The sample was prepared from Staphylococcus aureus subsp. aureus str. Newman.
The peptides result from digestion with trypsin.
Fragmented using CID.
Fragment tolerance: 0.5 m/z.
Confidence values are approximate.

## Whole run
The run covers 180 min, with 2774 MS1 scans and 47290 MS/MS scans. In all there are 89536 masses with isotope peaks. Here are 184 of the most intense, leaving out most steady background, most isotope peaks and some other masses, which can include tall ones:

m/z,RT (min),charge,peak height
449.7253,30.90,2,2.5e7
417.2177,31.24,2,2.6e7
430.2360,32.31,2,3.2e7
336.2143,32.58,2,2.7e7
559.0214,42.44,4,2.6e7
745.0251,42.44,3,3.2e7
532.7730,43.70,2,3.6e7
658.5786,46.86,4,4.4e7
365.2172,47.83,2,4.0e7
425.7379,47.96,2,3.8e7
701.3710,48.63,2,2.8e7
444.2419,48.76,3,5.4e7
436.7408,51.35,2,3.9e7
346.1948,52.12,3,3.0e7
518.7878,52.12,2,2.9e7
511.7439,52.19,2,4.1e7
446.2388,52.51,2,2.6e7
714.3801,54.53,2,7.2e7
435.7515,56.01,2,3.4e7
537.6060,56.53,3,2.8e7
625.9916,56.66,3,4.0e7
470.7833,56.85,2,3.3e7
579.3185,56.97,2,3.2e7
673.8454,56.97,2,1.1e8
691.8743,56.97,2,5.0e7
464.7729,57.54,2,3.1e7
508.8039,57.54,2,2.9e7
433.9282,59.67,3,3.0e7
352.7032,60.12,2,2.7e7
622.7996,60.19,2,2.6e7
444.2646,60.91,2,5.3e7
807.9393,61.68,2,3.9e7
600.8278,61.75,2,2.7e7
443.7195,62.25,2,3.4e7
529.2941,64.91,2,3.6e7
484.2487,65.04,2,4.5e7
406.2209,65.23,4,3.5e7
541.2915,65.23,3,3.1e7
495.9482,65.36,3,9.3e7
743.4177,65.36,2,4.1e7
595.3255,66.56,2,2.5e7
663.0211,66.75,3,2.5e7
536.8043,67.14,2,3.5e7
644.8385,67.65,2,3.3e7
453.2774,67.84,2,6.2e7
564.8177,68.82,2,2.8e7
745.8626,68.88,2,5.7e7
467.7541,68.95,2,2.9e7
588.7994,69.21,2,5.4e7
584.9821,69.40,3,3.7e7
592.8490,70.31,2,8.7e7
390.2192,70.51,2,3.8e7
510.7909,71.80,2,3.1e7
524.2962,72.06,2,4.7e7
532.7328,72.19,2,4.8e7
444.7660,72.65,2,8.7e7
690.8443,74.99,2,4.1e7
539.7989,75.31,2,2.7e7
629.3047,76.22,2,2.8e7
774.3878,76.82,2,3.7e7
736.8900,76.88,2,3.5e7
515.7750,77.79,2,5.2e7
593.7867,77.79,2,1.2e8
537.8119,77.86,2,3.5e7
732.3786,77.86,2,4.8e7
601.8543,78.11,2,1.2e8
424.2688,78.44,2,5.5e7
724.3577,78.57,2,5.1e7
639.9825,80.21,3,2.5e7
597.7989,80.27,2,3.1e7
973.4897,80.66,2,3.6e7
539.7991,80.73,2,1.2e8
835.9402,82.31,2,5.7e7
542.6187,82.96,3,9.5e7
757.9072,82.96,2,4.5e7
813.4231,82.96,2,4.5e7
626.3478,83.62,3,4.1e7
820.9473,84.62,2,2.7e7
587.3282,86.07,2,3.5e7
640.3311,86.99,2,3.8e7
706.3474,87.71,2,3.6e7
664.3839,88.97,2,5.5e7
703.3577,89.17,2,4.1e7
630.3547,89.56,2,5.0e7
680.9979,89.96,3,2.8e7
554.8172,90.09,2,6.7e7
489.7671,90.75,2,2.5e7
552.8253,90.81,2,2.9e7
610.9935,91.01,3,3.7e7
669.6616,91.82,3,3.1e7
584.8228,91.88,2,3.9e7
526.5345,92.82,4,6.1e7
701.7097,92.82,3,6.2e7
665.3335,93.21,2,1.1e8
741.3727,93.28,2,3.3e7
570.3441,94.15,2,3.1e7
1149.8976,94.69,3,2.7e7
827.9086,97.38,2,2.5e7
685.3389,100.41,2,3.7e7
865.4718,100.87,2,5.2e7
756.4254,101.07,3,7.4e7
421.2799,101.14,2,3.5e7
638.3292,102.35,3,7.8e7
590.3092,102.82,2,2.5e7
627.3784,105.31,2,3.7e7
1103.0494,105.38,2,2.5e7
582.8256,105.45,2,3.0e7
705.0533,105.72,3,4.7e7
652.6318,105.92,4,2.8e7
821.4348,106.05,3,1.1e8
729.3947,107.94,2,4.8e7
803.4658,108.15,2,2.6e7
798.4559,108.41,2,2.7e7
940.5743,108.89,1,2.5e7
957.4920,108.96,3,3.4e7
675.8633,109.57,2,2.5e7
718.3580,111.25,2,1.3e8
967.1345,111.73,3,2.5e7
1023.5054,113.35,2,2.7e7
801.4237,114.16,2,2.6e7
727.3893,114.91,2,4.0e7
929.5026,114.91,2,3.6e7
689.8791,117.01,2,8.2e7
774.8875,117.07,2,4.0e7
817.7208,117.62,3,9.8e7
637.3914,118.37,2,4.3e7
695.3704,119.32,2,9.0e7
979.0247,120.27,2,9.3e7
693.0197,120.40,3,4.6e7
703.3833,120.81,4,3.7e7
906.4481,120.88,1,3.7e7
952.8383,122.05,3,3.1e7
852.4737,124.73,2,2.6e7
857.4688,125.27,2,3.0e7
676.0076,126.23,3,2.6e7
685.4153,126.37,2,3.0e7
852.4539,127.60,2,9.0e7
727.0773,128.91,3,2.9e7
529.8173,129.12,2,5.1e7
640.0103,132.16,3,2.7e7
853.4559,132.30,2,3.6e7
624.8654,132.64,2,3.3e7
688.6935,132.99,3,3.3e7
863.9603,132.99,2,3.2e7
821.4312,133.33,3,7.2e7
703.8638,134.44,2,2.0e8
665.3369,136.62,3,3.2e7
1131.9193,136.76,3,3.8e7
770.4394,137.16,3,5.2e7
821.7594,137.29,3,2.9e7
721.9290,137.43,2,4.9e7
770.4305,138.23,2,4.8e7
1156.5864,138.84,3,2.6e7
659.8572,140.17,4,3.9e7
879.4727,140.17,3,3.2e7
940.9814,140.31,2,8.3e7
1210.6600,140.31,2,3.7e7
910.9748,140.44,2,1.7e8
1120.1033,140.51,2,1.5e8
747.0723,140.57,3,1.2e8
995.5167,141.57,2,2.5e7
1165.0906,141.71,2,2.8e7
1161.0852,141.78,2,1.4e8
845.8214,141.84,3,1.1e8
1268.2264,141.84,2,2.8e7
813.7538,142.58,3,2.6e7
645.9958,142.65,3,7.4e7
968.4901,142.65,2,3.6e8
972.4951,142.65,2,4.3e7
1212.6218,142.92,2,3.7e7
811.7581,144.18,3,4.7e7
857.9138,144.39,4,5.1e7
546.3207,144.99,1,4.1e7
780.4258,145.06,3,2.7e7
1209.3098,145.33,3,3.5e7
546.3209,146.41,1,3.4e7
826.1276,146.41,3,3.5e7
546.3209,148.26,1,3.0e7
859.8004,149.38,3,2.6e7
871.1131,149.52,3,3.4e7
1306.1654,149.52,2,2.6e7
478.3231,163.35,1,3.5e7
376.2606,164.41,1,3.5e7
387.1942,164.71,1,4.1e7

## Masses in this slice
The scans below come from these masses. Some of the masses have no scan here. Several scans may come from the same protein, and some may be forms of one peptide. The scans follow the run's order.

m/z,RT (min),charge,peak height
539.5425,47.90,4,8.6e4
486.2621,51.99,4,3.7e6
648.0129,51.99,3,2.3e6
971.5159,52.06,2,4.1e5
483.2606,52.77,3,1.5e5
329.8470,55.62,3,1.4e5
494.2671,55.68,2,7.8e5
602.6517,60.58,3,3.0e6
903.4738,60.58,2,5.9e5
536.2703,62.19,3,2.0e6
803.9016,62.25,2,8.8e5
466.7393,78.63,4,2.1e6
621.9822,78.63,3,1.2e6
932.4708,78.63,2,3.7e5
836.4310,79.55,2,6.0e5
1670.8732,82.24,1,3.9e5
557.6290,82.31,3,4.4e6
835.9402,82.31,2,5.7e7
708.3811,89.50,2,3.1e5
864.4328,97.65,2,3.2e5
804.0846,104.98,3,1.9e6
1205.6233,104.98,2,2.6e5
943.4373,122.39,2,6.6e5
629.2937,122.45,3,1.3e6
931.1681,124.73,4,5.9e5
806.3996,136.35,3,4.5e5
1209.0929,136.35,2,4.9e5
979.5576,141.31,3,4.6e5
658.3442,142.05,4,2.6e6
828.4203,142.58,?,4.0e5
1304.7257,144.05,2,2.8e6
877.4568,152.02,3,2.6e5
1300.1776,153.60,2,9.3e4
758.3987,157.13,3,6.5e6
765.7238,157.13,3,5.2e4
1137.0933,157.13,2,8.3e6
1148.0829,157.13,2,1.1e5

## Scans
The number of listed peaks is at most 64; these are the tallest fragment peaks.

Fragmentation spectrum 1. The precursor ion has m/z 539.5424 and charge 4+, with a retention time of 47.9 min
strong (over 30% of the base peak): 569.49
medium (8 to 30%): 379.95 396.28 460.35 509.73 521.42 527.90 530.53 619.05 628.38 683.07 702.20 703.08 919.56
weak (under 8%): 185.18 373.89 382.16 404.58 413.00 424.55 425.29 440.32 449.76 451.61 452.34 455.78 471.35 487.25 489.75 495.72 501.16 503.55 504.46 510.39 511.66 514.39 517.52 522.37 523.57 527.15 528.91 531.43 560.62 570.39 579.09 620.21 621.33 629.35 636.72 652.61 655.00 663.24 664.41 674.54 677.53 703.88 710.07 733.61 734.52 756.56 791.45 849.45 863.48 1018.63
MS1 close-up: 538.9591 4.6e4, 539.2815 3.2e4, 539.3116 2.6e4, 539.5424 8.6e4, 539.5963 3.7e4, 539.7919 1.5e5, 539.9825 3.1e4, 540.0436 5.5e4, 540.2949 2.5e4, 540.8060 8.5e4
Plausible peptides:
- (+57.02)-RVGGSNYQVPVEVRPERR (0.35)
Source protein: Small ribosomal subunit protein uS7 (rpsG, A6QEJ8), if the peptide is right
Peak assignments: 569.49 -> y9++; 509.73 -> b9++; 379.95 -> y9+++; 619.05 -> y10++; 460.35 -> y3; 683.07 -> y11++; 396.28 -> b7++; 628.38 -> b6; 919.56 -> b8; 1018.63 -> b9; 791.45 -> b7; 514.39 -> b5; 629.35 -> b6 M+1

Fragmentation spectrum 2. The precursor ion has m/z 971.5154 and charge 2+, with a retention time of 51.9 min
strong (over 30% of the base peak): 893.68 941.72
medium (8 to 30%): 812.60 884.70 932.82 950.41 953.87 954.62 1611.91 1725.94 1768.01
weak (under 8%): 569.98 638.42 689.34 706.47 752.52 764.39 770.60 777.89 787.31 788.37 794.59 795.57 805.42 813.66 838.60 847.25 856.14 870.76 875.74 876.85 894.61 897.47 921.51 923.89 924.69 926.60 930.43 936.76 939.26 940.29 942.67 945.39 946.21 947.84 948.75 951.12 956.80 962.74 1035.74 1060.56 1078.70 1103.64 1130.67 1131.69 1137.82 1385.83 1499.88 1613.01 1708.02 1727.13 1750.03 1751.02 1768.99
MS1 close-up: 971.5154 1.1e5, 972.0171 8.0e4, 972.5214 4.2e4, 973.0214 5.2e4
Plausible peptides:
- VGGSNYQVPVEVRPERR (0.99)
Source protein: Small ribosomal subunit protein uS7 (rpsG, A6QEJ8)
Peak assignments: 941.72 -> y7; 893.68 -> y15++; 884.70 -> b16++ or y15-H2O++; 1768.01 -> b16; 1611.91 -> b15; 812.60 -> y6; 962.74 -> precursor-H2O++; 788.37 -> b8-NH3; 942.67 -> y7 M+1; 1130.67 -> b11; 794.59 -> y6-H2O; 1385.83 -> b13; 856.14 -> y14-H2O++; 805.42 -> b8; 813.66 -> y6 M+1; 924.69 -> y7-NH3; 1750.03 -> b16-H2O; 1613.01 -> b15 M+1; 1131.69 -> b11 M+1; 689.34 -> b7-NH3

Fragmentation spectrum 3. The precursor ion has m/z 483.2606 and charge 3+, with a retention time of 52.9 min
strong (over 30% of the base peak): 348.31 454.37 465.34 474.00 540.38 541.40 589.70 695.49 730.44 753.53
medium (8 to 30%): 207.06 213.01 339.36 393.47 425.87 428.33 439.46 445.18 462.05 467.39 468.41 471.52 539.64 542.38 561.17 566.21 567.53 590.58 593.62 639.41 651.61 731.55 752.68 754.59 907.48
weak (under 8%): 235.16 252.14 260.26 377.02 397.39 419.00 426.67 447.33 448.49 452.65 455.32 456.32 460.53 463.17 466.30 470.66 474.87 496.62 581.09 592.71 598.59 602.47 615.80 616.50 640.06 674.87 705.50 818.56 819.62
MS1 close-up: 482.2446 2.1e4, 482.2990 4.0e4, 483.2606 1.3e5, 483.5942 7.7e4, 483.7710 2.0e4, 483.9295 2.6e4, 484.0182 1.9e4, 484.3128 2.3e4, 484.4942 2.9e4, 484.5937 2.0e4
Plausible peptides:
- (+57.02)-RDVLPDPIHNSK (0.50)
Source protein: Small ribosomal subunit protein uS7 (rpsG, A6QEJ8), if the peptide is right
Peak assignments: 348.31 -> y3; 541.40 -> b4; 753.53 -> b6; 454.37 -> y8++; 695.49 -> y6; 425.87 -> b7++; 428.33 -> b3; 468.41 -> y4-NH3; 754.59 -> b6 M+1; 542.38 -> b4 M+1; 907.48 -> y8; 339.36 -> y6-H2O++; 467.39 -> y4-H2O; 651.61 -> b11++

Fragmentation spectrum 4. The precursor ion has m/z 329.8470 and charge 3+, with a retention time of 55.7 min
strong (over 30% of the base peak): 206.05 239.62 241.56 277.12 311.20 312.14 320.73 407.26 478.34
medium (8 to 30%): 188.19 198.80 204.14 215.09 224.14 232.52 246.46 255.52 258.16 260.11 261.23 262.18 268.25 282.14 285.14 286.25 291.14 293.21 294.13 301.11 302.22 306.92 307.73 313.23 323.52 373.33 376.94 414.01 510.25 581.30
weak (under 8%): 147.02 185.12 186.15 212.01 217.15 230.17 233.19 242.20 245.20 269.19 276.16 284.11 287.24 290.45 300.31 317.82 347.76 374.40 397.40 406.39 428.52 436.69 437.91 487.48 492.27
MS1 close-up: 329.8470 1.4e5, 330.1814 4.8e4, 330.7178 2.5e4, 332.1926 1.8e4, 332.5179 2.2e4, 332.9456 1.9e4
Plausible peptides:
- GHDSIAIFK (0.99)
Source protein: Uncharacterized protein SAV1921 (SAV1921, Q99SW6)
Peak assignments: 478.34 -> y4; 407.26 -> y3; 239.62 -> y4++; 277.12 -> y2-NH3; 311.20 -> y8+++; 291.14 -> b6++; 510.25 -> b5; 204.14 -> y3++; 294.13 -> y2; 282.14 -> a3 or b6-H2O++; 581.30 -> b6; 347.76 -> b7++; 492.27 -> b5-H2O; 276.16 -> y2-H2O

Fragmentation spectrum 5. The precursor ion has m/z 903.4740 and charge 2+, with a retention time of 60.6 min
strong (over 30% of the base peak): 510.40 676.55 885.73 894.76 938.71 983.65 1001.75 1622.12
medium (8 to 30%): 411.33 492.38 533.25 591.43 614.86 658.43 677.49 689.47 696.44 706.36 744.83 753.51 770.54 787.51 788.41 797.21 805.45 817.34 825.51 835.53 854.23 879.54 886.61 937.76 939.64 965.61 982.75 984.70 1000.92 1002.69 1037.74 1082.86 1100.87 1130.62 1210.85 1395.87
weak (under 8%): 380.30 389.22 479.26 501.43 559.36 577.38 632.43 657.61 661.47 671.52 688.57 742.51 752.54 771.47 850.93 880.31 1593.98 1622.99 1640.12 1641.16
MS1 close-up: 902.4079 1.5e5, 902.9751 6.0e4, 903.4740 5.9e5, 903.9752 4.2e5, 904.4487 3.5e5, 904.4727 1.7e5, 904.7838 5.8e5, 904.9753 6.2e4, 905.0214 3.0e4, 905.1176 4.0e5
Against scan 2, the neutral mass is about 136.08 Da lighter. Shared peaks include that scan's b11. Moved by the same mass, divided by the ion's charge: that scan's y6 to 676.55 (y5 here), y15++ to 825.51 (y14++ here).
Plausible peptides:
- VGGSNYQVPVEVR(+10.01)PER(+10.01) (0.99)
Source protein: Small ribosomal subunit protein uS7 (rpsG, A6QEJ8)
Peak assignments: 983.65 -> b10-H2O; 676.55 -> y5; 1001.75 -> y8; 894.76 -> precursor-H2O++; 1622.12 -> b15; 787.51 -> b8-H2O or y6-H2O; 753.51 -> y12++; 805.45 -> b8 or y6; 825.51 -> y14++; 1395.87 -> b13; 411.33 -> y3; 984.70 -> b10-H2O M+1; 689.47 -> b7-NH3; 1130.62 -> b11; 1002.69 -> y8 M+1; 696.44 -> y11++; 854.23 -> y15++; 658.43 -> y5-H2O; 677.49 -> y5 M+1; 797.21 -> y13++; 1210.85 -> y10-H2O; 706.36 -> b7; 614.86 -> y10++; 1100.87 -> y9; 501.43 -> y8++; 1622.99 -> b15 M+1; 559.36 -> y4-H2O; 577.38 -> y4; 1593.98 -> a15; 688.57 -> b7-H2O

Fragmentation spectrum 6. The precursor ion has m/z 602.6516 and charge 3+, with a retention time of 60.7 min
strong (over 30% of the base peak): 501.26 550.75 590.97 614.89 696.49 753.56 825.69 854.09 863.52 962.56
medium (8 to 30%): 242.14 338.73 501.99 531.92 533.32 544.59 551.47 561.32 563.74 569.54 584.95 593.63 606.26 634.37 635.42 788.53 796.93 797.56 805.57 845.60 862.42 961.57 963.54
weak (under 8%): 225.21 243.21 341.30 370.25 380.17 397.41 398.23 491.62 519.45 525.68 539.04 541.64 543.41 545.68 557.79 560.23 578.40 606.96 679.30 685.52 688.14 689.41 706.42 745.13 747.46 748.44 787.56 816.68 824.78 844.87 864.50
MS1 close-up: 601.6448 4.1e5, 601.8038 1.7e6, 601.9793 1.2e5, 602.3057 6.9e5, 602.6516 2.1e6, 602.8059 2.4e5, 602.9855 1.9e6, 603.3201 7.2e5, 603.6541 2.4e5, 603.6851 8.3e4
Same neutral mass as scan 5, in a different charge state and at about the same time. Shared peaks include scan 5's b7, y10++, y11++, y12++, y13++, y14++ and y15++.
Plausible peptides:
- VGGSNYQVPVEVR(+10.01)PER(+10.01) (0.99)
Source protein: Small ribosomal subunit protein uS7 (rpsG, A6QEJ8)
Peak assignments: 696.49 -> y11++; 501.26 -> y8++ or b10++; 854.09 -> y15++; 614.89 -> y10++; 550.75 -> y9++ or y14+++; 753.56 -> y12++; 825.69 -> y14++; 796.93 -> y13++; 338.73 -> y5++; 561.32 -> b6-NH3; 805.57 -> y6 or b8; 531.92 -> y13+++; 398.23 -> b5-NH3; 578.40 -> b6; 706.42 -> b7

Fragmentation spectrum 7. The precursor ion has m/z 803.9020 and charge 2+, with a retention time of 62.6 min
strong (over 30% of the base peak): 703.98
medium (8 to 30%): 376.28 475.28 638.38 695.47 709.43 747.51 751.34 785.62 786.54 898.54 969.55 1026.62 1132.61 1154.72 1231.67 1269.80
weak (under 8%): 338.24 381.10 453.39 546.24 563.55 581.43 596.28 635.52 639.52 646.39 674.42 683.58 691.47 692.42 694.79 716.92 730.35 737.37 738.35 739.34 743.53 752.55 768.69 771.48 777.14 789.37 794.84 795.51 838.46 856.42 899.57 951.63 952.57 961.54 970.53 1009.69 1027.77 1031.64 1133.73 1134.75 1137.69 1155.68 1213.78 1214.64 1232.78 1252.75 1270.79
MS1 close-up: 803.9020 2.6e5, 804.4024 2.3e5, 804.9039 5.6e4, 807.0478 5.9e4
Plausible peptides:
- LSHDQQFLYVSNR (0.99)
Source protein: Uncharacterized protein SAV1921 (SAV1921, Q99SW6)
Peak assignments: 703.98 -> y11++; 638.38 -> y5; 751.34 -> y6; 898.54 -> y7; 1269.80 -> y10; 1154.72 -> y9; 1026.62 -> y8; 1231.67 -> b10; 475.28 -> y4; 1132.61 -> b9; 747.51 -> y12++; 969.55 -> b8; 376.28 -> y3; 709.43 -> b6; 856.42 -> b7; 1232.78 -> b10 M+1; 1270.79 -> y10 M+1; 1137.69 -> y9-NH3; 581.43 -> b5; 453.39 -> b4; 1133.73 -> b9 M+1; 1027.77 -> y8 M+1; 899.57 -> y7 M+1; 691.47 -> b6-H2O; 1213.78 -> b10-H2O; 951.63 -> b8-H2O; 639.52 -> y5 M+1; 1155.68 -> y9 M+1; 838.46 -> b7-H2O; 970.53 -> b8 M+1; 1252.75 -> y10-NH3; 338.24 -> b3

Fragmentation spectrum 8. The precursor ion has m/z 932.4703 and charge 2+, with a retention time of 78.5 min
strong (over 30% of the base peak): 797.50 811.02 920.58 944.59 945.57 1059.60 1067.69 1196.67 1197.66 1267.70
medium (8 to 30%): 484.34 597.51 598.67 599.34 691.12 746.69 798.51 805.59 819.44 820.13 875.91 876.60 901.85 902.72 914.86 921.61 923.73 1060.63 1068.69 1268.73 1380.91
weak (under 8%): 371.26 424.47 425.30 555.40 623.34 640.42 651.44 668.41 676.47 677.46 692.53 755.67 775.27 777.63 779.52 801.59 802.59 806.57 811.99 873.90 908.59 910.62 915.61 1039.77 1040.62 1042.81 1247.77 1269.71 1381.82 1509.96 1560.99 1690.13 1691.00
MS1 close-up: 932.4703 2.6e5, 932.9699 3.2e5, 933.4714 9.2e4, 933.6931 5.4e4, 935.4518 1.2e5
Plausible peptides:
- LIQELAHDFPTGTHER (0.99)
Source protein: Uncharacterized protein SAV1921 (SAV1921, Q99SW6)
Peak assignments: 944.59 -> y8; 1196.67 -> y10; 797.50 -> y7; 920.58 -> b8; 1059.60 -> y9; 1067.69 -> b9; 945.57 -> y8 M+1; 1267.70 -> y11; 1197.66 -> y10 M+1; 921.61 -> b8 M+1; 1268.73 -> y11 M+1; 798.51 -> y7 M+1; 805.59 -> b7; 1060.63 -> y9 M+1; 923.73 -> precursor-H2O++; 1380.91 -> y12; 875.91 -> y15++; 1068.69 -> b9 M+1; 691.12 -> y12++; 819.44 -> y14++; 599.34 -> y5; 484.34 -> b4; 746.69 -> y13-H2O++; 597.51 -> b5; 806.57 -> b7 M+1; 668.41 -> b6; 777.63 -> a7; 779.52 -> y7-H2O; 1691.00 -> b15 M+1; 1690.13 -> b15; 755.67 -> y13++; 1247.77 -> b11-H2O; 1509.96 -> y13; 640.42 -> a6; 1560.99 -> b14; 651.44 -> b6-NH3; 1381.82 -> y12 M+1

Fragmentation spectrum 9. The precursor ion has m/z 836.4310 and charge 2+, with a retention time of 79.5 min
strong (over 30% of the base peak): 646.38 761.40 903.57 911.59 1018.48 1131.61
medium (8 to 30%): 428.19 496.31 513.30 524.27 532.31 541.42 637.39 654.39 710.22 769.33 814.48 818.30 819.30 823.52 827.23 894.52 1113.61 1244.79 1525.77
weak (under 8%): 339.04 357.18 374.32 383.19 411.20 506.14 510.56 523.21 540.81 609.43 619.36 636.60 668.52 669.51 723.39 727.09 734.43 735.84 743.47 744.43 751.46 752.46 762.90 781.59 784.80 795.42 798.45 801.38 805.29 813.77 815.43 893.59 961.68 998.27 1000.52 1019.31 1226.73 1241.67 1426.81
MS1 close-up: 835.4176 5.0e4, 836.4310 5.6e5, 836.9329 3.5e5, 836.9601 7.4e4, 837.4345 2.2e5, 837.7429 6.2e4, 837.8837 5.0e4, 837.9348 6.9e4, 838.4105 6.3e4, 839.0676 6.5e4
Plausible peptides:
- LANEILDAAN(+0.98)NTGGAVK (0.70)
- LANEILDAANN(+0.98)TGGAVK (0.25)
Source protein: Small ribosomal subunit protein uS7 (rpsG, A6QEJ8)
Peak assignments (first sequence): 761.40 -> y8; 1131.61 -> y12; 1018.48 -> y11; 911.59 -> b9; 646.38 -> y7; 903.57 -> y10; 894.52 -> b9-NH3; 1244.79 -> y13; 637.39 -> b6-NH3; 532.31 -> y6; 1525.77 -> b16; 769.33 -> b7; 524.27 -> b5-NH3; 541.42 -> b5; 823.52 -> b8-NH3; 513.30 -> a5; 428.19 -> b4; 1113.61 -> y12-H2O; 654.39 -> b6; 827.23 -> precursor-H2O++; 814.48 -> y9-H2O; 411.20 -> b4-NH3; 752.46 -> b7-NH3; 893.59 -> b9-H2O; 523.21 -> b5-H2O; 1226.73 -> y13-H2O; 751.46 -> b7-H2O; 1000.52 -> y11-H2O; 1241.67 -> b12; 1426.81 -> b15; 357.18 -> y4-NH3; 1019.31 -> y11 M+1; 374.32 -> y4; 743.47 -> y8-H2O

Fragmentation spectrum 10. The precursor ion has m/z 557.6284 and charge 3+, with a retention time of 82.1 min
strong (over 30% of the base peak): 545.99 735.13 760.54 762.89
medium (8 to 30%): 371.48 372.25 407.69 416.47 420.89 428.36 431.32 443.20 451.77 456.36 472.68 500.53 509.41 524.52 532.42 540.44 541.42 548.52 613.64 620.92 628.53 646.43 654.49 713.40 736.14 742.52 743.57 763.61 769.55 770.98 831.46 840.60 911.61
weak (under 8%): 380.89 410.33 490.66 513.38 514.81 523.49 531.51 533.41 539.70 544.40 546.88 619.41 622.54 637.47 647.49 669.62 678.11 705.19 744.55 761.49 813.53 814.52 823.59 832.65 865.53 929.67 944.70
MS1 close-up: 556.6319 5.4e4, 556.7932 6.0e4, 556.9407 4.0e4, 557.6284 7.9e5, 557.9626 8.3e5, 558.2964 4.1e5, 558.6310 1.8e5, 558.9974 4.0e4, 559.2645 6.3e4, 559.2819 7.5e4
Plausible peptides:
- LANEILDAANNTGGAVK (0.99)
Source protein: Small ribosomal subunit protein uS7 (rpsG, A6QEJ8)
Peak assignments: 760.54 -> y8; 735.13 -> y15-H2O++; 762.89 -> b16++; 654.49 -> b6; 713.40 -> b15++; 840.60 -> b8; 541.42 -> b5; 646.43 -> y7; 620.92 -> b12++; 769.55 -> b7; 509.41 -> y11++; 431.32 -> y5; 420.89 -> b8++; 532.42 -> y6; 456.36 -> b9++; 831.46 -> y9; 742.52 -> y8-H2O; 911.61 -> b9; 428.36 -> b4; 416.47 -> y9++; 451.77 -> y10++; 380.89 -> y8++; 637.47 -> b6-NH3; 814.52 -> y9-NH3; 761.49 -> y8 M+1; 622.54 -> y13++; 832.65 -> y9 M+1; 813.53 -> y9-H2O; 533.41 -> y6 M+1; 647.49 -> y7 M+1; 410.33 -> b4-H2O

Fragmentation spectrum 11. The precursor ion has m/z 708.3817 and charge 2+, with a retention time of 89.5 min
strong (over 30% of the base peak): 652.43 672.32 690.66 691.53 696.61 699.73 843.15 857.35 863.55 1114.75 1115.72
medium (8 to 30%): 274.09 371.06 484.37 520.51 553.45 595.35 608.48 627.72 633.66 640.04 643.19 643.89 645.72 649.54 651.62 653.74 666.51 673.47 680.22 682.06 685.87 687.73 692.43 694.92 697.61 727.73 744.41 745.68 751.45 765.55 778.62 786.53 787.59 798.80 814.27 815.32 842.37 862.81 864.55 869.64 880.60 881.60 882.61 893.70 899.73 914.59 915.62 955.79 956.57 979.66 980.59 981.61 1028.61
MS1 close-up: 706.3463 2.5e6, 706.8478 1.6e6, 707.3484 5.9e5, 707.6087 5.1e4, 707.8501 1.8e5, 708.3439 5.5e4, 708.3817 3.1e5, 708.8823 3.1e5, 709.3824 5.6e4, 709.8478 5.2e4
Plausible peptides:
- (+57.02)-MLSIQNPSLVEK (0.35)
Source protein: N5-carboxyaminoimidazole ribonucleotide mutase (purE, A0A0H3K7Y1), if the peptide is right
Peak assignments: 699.73 -> precursor-H2O++; 1114.75 -> y10; 672.32 -> y6; 1115.72 -> y10 M+1; 914.59 -> y8; 786.53 -> y7; 274.09 -> a2; 744.41 -> b6; 673.47 -> y6 M+1; 915.62 -> y8 M+1; 484.37 -> b4-H2O; 787.59 -> y7 M+1

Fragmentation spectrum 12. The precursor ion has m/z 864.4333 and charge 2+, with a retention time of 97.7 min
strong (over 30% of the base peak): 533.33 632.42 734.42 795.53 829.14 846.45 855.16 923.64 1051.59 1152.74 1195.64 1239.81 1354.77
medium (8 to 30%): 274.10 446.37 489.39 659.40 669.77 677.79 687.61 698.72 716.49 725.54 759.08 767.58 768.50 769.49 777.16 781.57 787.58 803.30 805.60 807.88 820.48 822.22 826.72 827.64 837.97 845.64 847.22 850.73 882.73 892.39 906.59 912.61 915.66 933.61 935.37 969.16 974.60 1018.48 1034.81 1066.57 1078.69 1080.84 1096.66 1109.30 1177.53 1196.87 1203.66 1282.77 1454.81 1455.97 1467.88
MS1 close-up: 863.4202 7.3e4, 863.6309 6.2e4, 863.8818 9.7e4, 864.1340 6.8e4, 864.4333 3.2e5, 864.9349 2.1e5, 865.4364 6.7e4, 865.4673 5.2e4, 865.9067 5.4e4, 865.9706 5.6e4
Plausible peptides:
- LFIDSTQQYVSGDVR (0.99)
Source protein: Argininosuccinate synthase (argG, A6QFH2)
Peak assignments: 533.33 -> y5; 795.53 -> y7; 923.64 -> y8; 1195.64 -> b10; 1354.77 -> y12; 632.42 -> y6; 1051.59 -> y9; 734.42 -> y13++; 1239.81 -> y11; 855.16 -> precursor-H2O++; 1152.74 -> y10; 933.61 -> b8; 446.37 -> y4; 1454.81 -> b13; 1096.66 -> b9; 906.59 -> y8-NH3; 805.60 -> b7; 489.39 -> b4; 659.40 -> b6-H2O; 915.66 -> b8-H2O; 1455.97 -> b13 M+1; 1282.77 -> b11; 787.58 -> b7-H2O; 1467.88 -> y13; 1078.69 -> b9-H2O

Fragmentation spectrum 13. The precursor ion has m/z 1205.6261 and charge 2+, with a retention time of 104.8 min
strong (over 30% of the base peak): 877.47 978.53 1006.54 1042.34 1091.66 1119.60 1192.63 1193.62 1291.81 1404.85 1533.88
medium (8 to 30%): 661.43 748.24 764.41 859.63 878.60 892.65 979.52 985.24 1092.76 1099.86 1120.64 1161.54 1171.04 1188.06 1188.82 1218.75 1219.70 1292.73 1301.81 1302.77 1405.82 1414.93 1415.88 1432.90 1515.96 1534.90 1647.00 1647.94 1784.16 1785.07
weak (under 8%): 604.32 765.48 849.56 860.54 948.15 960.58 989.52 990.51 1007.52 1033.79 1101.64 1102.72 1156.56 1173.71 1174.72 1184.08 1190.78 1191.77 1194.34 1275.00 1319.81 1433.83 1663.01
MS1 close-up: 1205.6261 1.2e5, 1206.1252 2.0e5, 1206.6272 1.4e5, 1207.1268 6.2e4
Plausible peptides:
- VLDNGQHLELVTITESGGQFPR (0.99)
Source protein: Uncharacterized protein SAV1921 (SAV1921, Q99SW6)
Peak assignments: 1192.63 -> y11; 978.53 -> y9; 1533.88 -> y14; 877.47 -> y8 or b8; 1042.34 -> y19++; 1193.62 -> y11 M+1; 1404.85 -> y13; 1006.54 -> b9; 1091.66 -> y10; 1291.81 -> y12; 1119.60 -> b10; 979.52 -> y9 M+1; 1647.00 -> y15; 1534.90 -> y14 M+1; 1218.75 -> b11; 1785.07 -> y16 M+1; 1414.93 -> b13-H2O; 1301.81 -> b12-H2O; 1120.64 -> b10 M+1; 1784.16 -> y16; 1405.82 -> y13 M+1; 1092.76 -> y10 M+1; 1415.88 -> b13-H2O M+1; 1292.73 -> y12 M+1; 764.41 -> b7; 1647.94 -> y15 M+1; 1515.96 -> b14-H2O; 1432.90 -> b13; 1099.86 -> y20++; 892.65 -> y16++; 1219.70 -> b11 M+1; 985.24 -> y18++; 661.43 -> y6; 765.48 -> b7 M+1; 1007.52 -> b9 M+1; 1319.81 -> b12; 1433.83 -> b13 M+1; 960.58 -> y9-H2O; 604.32 -> y5; 1101.64 -> b10-H2O; 1663.01 -> b15; 849.56 -> a8; 989.52 -> b9-NH3; 1190.78 -> a11

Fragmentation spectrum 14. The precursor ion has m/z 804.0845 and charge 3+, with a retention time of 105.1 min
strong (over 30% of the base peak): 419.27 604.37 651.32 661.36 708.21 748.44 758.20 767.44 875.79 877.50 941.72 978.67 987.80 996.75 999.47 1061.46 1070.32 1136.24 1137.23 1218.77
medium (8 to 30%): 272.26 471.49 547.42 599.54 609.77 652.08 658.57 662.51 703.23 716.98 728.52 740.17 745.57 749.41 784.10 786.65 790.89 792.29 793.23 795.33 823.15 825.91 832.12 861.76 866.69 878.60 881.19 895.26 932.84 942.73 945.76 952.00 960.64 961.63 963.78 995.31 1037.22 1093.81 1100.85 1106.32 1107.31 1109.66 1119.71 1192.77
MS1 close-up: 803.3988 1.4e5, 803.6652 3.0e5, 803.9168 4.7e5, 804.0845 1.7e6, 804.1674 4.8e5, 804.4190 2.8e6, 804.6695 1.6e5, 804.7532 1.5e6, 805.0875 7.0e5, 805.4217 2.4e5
The same neutral mass as scan 13, in a different charge state and at about the same time. Recurring here: that scan's b10, b11, y5, y6, y9 and y11.
Plausible peptides:
- VLDNGQHLELVTITESGGQFPR (0.99)
Source protein: Uncharacterized protein SAV1921 (SAV1921, Q99SW6)
Peak assignments: 1070.32 -> b20++; 661.36 -> y6; 748.44 -> y7; 996.75 -> b19++; 978.67 -> y9; 987.80 -> b19-H2O++; 877.50 -> y8 or b8; 767.44 -> y14++ or b14++; 604.37 -> y5; 875.79 -> b16++; 419.27 -> y3; 1218.77 -> b11; 823.15 -> b15-H2O++; 932.84 -> b18++; 866.69 -> b16-H2O++; 716.98 -> b13++; 1109.66 -> b21-H2O++; 895.26 -> b17-H2O++; 662.51 -> y6 M+1; 1119.71 -> b10; 749.41 -> y7 M+1; 272.26 -> y2; 703.23 -> y13++; 609.77 -> b11++; 1192.77 -> y11; 547.42 -> y4; 832.12 -> b15++

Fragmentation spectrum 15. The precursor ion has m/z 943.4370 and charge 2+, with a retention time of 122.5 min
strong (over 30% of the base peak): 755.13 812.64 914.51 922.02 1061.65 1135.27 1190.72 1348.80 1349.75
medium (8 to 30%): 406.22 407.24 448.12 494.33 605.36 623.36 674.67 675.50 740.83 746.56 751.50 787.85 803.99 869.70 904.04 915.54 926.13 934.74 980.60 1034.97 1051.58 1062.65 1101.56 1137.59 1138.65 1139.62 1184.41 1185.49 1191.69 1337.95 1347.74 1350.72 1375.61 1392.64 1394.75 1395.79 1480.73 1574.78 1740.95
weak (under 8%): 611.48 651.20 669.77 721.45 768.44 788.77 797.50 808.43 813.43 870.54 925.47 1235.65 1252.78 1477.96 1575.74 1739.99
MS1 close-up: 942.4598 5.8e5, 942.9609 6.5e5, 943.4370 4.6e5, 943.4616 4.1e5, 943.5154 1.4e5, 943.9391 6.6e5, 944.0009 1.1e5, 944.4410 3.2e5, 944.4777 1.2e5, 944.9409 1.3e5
Plausible peptides:
- FDDNGFEFYKESLFK (0.99)
Source protein: Uncharacterized protein SAV1921 (SAV1921, Q99SW6)
Peak assignments: 812.64 -> y13++; 755.13 -> y12++; 1061.65 -> y8; 1190.72 -> y9; 914.51 -> y7; 751.50 -> y6; 1062.65 -> y8 M+1; 1191.69 -> y9 M+1; 494.33 -> y4; 934.74 -> precursor-H2O++; 623.36 -> y5; 1392.64 -> b11; 1394.75 -> y11; 1395.79 -> y11 M+1; 1740.95 -> b14 M+1; 605.36 -> y5-H2O; 1574.78 -> b13-H2O; 1375.61 -> b11-NH3; 1739.99 -> b14; 1235.65 -> a10; 808.43 -> b7-NH3

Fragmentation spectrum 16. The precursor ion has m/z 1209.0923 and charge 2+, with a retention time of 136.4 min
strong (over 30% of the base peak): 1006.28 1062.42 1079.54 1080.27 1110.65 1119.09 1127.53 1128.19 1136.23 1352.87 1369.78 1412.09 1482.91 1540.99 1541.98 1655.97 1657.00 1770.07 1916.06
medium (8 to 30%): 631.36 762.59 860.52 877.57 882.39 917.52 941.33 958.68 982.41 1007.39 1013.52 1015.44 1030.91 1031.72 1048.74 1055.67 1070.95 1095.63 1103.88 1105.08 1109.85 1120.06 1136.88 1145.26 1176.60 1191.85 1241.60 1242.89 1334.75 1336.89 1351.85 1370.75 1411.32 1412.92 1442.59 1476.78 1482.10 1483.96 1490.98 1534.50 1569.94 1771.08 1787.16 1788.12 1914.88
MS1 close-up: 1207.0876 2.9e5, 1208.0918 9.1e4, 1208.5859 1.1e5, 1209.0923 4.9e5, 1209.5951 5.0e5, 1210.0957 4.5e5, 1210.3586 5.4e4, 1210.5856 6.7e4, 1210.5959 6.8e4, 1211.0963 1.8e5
Plausible peptides:
- LNQYESSLIQK(+8.01)VEDMQNELQ (0.99)
Source protein: N5-carboxyaminoimidazole ribonucleotide mutase (purE, A0A0H3K7Y1)
Peak assignments: 1136.23 -> b19++; 1540.99 -> b13; 1655.97 -> b14; 1541.98 -> b13 M+1; 1482.91 -> y12; 1369.78 -> y11; 1657.00 -> b14 M+1; 1770.07 -> y15; 1031.72 -> b9-NH3 or y17++; 1048.74 -> b9; 1788.12 -> b15 M+1; 1241.60 -> y10; 631.36 -> y5 or b5-NH3; 1370.75 -> y11 M+1; 1771.08 -> y15 M+1; 1787.16 -> b15; 860.52 -> y7-NH3; 1483.96 -> y12 M+1; 1176.60 -> b10; 762.59 -> y6; 1095.63 -> y18++; 877.57 -> y7; 917.52 -> b8-H2O

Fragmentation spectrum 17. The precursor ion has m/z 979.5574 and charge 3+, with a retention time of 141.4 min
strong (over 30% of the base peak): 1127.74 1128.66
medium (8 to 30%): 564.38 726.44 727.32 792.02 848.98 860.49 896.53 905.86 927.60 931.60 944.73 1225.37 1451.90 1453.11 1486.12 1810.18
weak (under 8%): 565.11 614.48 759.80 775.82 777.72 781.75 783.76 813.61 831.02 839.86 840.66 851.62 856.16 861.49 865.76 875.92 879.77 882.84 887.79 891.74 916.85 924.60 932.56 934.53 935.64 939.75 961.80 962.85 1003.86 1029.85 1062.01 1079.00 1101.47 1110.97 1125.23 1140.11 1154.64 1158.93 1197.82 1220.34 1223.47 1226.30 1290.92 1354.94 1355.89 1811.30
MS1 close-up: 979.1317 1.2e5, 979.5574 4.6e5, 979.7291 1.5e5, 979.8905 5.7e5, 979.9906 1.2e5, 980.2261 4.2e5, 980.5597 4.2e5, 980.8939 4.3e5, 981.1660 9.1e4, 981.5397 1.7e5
Plausible peptides:
- SLKGIDSLLSIVQMPGGIPVATTAIGAAGAK (0.50)
- SLKGLDSLLSIVQMPGGIPVATTAIGAAGAK (0.50)
Source protein: N5-carboxyaminoimidazole ribonucleotide mutase (purE, A0A0H3K7Y1)
Peak assignments (first sequence): 1127.74 -> y13 or b11; 1451.90 -> y17; 905.86 -> y20++ or b18++; 1486.12 -> b14; 792.02 -> y18++ or b15++; 726.44 -> y17++; 1810.18 -> b18 or y20; 927.60 -> b9; 931.60 -> y11; 564.38 -> b11++ or y13++; 860.49 -> y10; 896.53 -> y20-H2O++ or b18-H2O++; 848.98 -> b17++; 856.16 -> y19++; 932.56 -> y11 M+1; 1003.86 -> b20++; 614.48 -> b6; 861.49 -> y10 M+1

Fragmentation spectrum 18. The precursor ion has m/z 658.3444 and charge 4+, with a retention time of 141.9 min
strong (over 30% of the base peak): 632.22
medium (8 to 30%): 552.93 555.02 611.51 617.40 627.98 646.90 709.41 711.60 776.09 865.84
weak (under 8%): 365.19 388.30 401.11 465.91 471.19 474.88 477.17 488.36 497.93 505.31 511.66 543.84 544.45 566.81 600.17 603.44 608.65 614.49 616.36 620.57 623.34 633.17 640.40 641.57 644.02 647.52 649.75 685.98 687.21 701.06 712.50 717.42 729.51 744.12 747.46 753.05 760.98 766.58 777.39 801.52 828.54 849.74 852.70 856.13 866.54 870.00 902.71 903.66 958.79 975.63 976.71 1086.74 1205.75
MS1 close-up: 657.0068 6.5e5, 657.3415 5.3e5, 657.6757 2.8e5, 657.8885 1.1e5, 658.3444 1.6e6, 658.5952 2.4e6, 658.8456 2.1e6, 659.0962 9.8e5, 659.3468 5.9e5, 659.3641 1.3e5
Plausible peptides:
- SGRDALEVFEEAINNIM(+57.02)PVLEVK (0.25)
- SGRDALEVFEEAINNIMPVLE(+57.02)VK (0.10)
Source protein: Small ribosomal subunit protein uS7 (rpsG, A6QEJ8), if the peptide is right
Peak assignments (first sequence): 552.93 -> b10++; 617.40 -> b11++; 709.41 -> b13++; 488.36 -> y4; 600.17 -> b6; 729.51 -> b7

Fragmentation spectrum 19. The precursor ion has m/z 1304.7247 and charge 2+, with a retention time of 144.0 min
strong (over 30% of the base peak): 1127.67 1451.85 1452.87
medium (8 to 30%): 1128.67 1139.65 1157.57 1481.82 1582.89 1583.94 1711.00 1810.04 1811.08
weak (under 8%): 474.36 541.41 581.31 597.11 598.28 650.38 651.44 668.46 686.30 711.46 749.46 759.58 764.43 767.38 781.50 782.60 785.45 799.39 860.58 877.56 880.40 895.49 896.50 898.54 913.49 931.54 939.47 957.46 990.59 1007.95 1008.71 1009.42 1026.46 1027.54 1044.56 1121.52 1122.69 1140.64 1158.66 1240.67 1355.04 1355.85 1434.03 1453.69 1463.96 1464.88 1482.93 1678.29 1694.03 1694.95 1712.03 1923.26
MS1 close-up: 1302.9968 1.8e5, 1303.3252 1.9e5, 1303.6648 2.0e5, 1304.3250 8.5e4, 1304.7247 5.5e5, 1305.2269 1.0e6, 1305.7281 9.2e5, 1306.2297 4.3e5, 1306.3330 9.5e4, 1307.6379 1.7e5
Plausible peptides:
- GIDSLLSIVQMPGGIPVATTAIGAAGAK (0.45)
- GLDSLLSIVQMPGGIPVATTAIGAAGAK (0.45)
Source protein: N5-carboxyaminoimidazole ribonucleotide mutase (purE, A0A0H3K7Y1)
Peak assignments (first sequence): 1451.85 -> y17; 1452.87 -> y17 M+1; 1127.67 -> y13; 1157.57 -> b11; 1582.89 -> y18; 1711.00 -> y19; 1139.65 -> b11-H2O; 1481.82 -> b15; 1128.67 -> y13 M+1; 1583.94 -> y18 M+1; 1810.04 -> y20; 1811.08 -> y20 M+1; 1712.03 -> y19 M+1; 1158.66 -> b11 M+1; 1026.46 -> b10; 1008.71 -> b10-H2O; 1463.96 -> b15-H2O; 931.54 -> y11; 1482.93 -> b15 M+1; 781.50 -> b8-H2O; 1027.54 -> b10 M+1; 668.46 -> b7-H2O; 1694.03 -> y19-NH3; 880.40 -> b9-H2O; 759.58 -> y9; 898.54 -> b9; 581.31 -> b6-H2O; 1694.95 -> y19-NH3 M+1; 782.60 -> b8-H2O M+1

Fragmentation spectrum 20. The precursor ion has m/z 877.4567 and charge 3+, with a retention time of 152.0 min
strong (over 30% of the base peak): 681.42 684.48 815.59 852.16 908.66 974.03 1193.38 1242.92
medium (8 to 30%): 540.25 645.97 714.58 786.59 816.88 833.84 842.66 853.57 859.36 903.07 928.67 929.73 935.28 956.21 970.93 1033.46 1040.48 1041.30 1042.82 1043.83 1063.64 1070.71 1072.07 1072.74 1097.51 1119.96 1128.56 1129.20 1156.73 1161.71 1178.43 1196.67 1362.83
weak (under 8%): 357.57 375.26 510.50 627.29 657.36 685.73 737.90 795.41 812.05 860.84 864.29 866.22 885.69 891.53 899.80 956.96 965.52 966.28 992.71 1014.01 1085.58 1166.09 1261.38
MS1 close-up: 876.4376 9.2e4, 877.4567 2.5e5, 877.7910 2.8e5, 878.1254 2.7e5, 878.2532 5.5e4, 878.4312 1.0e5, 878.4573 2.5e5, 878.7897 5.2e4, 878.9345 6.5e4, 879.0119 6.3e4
Plausible peptides:
- (+57.02)-SGRDALEVFEEAINNIMPVLEVK (0.70)
Source protein: Small ribosomal subunit protein uS7 (rpsG, A6QEJ8), if the peptide is right
Peak assignments: 908.66 -> b16++; 1242.92 -> b22++; 974.03 -> b17++; 681.42 -> b12++; 852.16 -> b15++; 684.48 -> y6; 1193.38 -> b21++; 815.59 -> y7; 1042.82 -> y9; 1156.73 -> y10; 928.67 -> y8; 1070.71 -> y19-H2O++; 1072.07 -> b19++; 645.97 -> b11++; 1043.83 -> y9 M+1; 1161.71 -> b10; 885.69 -> b8; 375.26 -> y3; 737.90 -> b13++; 657.36 -> b6

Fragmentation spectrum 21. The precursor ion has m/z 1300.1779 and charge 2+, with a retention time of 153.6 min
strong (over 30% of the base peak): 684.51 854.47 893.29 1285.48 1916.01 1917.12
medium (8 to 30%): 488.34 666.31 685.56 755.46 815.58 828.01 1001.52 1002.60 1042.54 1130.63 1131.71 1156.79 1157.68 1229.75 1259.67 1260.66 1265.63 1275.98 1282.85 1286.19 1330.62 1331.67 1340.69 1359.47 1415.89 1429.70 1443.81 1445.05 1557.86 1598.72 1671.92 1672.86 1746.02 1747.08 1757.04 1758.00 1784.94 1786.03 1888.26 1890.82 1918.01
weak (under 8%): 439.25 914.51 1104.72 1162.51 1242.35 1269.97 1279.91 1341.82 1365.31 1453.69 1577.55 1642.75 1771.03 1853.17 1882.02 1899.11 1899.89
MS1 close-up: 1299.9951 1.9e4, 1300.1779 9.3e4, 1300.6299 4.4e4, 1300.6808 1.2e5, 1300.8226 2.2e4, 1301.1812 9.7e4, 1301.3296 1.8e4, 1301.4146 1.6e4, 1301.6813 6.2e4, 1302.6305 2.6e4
Plausible peptides:
- (+26.02)-SGRDALEVFEEAINNIMPVLEVK (0.55)
Source protein: Small ribosomal subunit protein uS7 (rpsG, A6QEJ8), if the peptide is right
Peak assignments: 1916.01 -> b17; 1917.12 -> b17 M+1; 684.51 -> y6; 893.29 -> b16++; 854.47 -> b8; 755.46 -> b7; 1259.67 -> b11; 1443.81 -> b13; 1746.02 -> y15; 1130.63 -> b10; 1786.03 -> b16 M+1; 1784.94 -> b16; 1340.69 -> y12; 1330.62 -> b12; 815.58 -> y7; 1260.66 -> b11 M+1; 1557.86 -> b14; 1671.92 -> b15; 1156.79 -> y10; 685.56 -> y6 M+1; 1131.71 -> b10 M+1; 1042.54 -> y9; 488.34 -> y4; 1157.68 -> y10 M+1; 1001.52 -> b9; 1747.08 -> y15 M+1; 1341.82 -> y12 M+1; 1269.97 -> y11; 1899.11 -> b17-NH3

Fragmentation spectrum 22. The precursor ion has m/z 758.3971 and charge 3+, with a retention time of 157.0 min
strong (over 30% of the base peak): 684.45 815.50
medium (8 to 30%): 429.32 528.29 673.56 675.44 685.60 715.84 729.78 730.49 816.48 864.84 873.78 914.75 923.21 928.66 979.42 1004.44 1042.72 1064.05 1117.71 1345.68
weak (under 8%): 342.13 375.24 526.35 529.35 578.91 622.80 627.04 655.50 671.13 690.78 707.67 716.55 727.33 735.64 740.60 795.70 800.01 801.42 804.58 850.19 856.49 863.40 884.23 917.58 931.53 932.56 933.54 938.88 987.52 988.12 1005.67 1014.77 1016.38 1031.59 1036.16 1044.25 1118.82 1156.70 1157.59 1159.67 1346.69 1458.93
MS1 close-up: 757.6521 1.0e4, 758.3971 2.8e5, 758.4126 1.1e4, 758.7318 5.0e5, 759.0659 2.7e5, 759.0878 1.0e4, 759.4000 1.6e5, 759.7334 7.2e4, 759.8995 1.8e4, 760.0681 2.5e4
Plausible peptides:
- DALEVFEEAINNIMPVLEVK (0.99)
Source protein: Small ribosomal subunit protein uS7 (rpsG, A6QEJ8)
Peak assignments: 815.50 -> y7; 684.45 -> y6; 729.78 -> b13++; 873.78 -> y15++; 816.48 -> y7 M+1; 1004.44 -> b9; 923.21 -> y16++; 429.32 -> b4; 1117.71 -> b10; 673.56 -> b12++; 864.84 -> y15-H2O++; 685.60 -> y6 M+1; 1064.05 -> b19++; 528.29 -> b5; 675.44 -> b6; 1345.68 -> b12; 928.66 -> y8; 1042.72 -> y9; 804.58 -> b7; 795.70 -> b14++; 933.54 -> b8; 1156.70 -> y10; 1044.25 -> y18++; 1458.93 -> b13; 735.64 -> y13++; 671.13 -> y12++; 800.01 -> y14++; 578.91 -> y10++; 375.24 -> y3; 1118.82 -> b10 M+1; 1014.77 -> b18++; 1346.69 -> b12 M+1; 1157.59 -> y10 M+1; 529.35 -> b5 M+1

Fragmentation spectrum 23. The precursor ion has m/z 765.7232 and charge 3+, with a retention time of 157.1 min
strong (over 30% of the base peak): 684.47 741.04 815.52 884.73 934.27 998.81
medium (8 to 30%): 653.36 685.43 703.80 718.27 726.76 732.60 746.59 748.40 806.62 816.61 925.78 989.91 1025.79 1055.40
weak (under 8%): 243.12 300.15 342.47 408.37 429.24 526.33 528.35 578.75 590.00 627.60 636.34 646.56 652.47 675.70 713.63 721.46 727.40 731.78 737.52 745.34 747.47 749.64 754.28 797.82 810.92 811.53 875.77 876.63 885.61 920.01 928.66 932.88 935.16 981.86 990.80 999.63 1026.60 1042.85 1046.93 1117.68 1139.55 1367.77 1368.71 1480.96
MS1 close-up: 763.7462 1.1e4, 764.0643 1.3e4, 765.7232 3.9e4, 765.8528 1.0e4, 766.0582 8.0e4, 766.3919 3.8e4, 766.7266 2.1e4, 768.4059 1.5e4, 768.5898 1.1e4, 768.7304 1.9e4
Relative to scan 22, this peptide measures about 21.98 Da heavier. The peaks in common include that scan's b4, b5, y6, y7 and y8. Shifted by that mass, divided by the ion's charge: that scan's b10 to 1139.55, b12 to 1367.77, b13++ to 741.04, b14++ to 806.62, b18++ to 1025.79.
Plausible peptides:
- DALEVFEEAINNIMPVLEVK + a sodium ion in place of a proton (+21.982 Da) (site open) (0.90)
Source protein: Small ribosomal subunit protein uS7 (rpsG, A6QEJ8)
Peak assignments: 684.47 -> y6; 998.81 -> y17++; 934.27 -> y16++; 884.73 -> y15++; 815.52 -> y7; 741.04 -> b13++; 1055.40 -> y18++; 806.62 -> b14++; 685.43 -> y6 M+1; 816.61 -> y7 M+1; 1025.79 -> b18++; 746.59 -> y13++; 989.91 -> y17-H2O++ or y17-NH3++; 1139.55 -> b10; 928.66 -> y8; 429.24 -> b4; 810.92 -> y14++; 528.35 -> b5; 300.15 -> b3; 1367.77 -> b12; 1368.71 -> b12 M+1; 408.37 -> y7++

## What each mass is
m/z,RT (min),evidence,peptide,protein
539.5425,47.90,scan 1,(+57.02)-RVGGSNYQVPVEVRPERR (only a guess),"rpsG, if the peptide is right"
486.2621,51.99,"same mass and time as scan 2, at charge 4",VGGSNYQVPVEVRPERR,rpsG
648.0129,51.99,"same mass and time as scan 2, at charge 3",VGGSNYQVPVEVRPERR,rpsG
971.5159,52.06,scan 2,VGGSNYQVPVEVRPERR,rpsG
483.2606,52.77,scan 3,(+57.02)-RDVLPDPIHNSK (uncertain),"rpsG, if the peptide is right"
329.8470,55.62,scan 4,GHDSIAIFK,SAV1921
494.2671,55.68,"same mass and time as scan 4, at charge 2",GHDSIAIFK,SAV1921
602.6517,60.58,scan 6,VGGSNYQVPVEVR(+10.01)PER(+10.01),rpsG
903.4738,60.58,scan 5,VGGSNYQVPVEVR(+10.01)PER(+10.01),rpsG
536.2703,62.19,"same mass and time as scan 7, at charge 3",LSHDQQFLYVSNR,SAV1921
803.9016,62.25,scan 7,LSHDQQFLYVSNR,SAV1921
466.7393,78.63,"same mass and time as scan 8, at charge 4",LIQELAHDFPTGTHER,SAV1921
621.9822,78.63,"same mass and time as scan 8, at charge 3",LIQELAHDFPTGTHER,SAV1921
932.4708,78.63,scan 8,LIQELAHDFPTGTHER,SAV1921
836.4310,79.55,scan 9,LANEILDAAN(+0.98)NTGGAVK (site uncertain),rpsG
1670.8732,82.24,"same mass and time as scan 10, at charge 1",LANEILDAANNTGGAVK,rpsG
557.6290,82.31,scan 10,LANEILDAANNTGGAVK,rpsG
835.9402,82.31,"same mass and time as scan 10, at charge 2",LANEILDAANNTGGAVK,rpsG
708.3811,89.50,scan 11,(+57.02)-MLSIQNPSLVEK (only a guess),"purE, if the peptide is right"
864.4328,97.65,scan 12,LFIDSTQQYVSGDVR,argG
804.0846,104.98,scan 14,VLDNGQHLELVTITESGGQFPR,SAV1921
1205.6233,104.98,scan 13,VLDNGQHLELVTITESGGQFPR,SAV1921
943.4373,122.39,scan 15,FDDNGFEFYKESLFK,SAV1921
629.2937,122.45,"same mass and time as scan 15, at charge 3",FDDNGFEFYKESLFK,SAV1921
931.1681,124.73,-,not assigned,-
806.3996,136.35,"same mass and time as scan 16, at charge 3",LNQYESSLIQK(+8.01)VEDMQNELQ,purE
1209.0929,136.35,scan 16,LNQYESSLIQK(+8.01)VEDMQNELQ,purE
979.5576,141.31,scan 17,SLKGIDSLLSIVQMPGGIPVATTAIGAAGAK (I or L uncertain),purE
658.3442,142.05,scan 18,SGRDALEVFEEAINNIM(+57.02)PVLEVK (only a guess),"rpsG, if the peptide is right"
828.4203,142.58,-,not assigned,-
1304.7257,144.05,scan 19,GIDSLLSIVQMPGGIPVATTAIGAAGAK (I or L uncertain),purE
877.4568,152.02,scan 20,(+57.02)-SGRDALEVFEEAINNIMPVLEVK (uncertain),"rpsG, if the peptide is right"
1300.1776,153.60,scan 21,(+26.02)-SGRDALEVFEEAINNIMPVLEVK (uncertain),"rpsG, if the peptide is right"
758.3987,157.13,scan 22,DALEVFEEAINNIMPVLEVK,rpsG
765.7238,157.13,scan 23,DALEVFEEAINNIMPVLEVK + a sodium ion in place of a proton (+21.982 Da) (site open),rpsG
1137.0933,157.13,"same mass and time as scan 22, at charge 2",DALEVFEEAINNIMPVLEVK,rpsG
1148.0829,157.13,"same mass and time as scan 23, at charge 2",DALEVFEEAINNIMPVLEVK + a sodium ion in place of a proton (+21.982 Da) (site open),rpsG

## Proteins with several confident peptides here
- Scans 2, 5, 6, 9, 10, 22 and 23: 4 peptides of Small ribosomal subunit protein uS7 (rpsG, A6QEJ8). These scans cover residues 57-76, 80-96 and 120-136 of its 156 residues. Scans 1, 3, 18, 20 and 21 may belong here too.
- Scans 4, 7, 8, 13, 14 and 15: 5 peptides of Uncharacterized protein SAV1921 (SAV1921, Q99SW6). These scans cover residues 125-140, 173-187 and 248-291 of its 342 residues.
- Scans 16, 17 and 19: 3 peptides of N5-carboxyaminoimidazole ribonucleotide mutase (purE, A0A0H3K7Y1). These scans cover residues 90-120 and 141-160 of its 160 residues. Scan 11 may belong here too.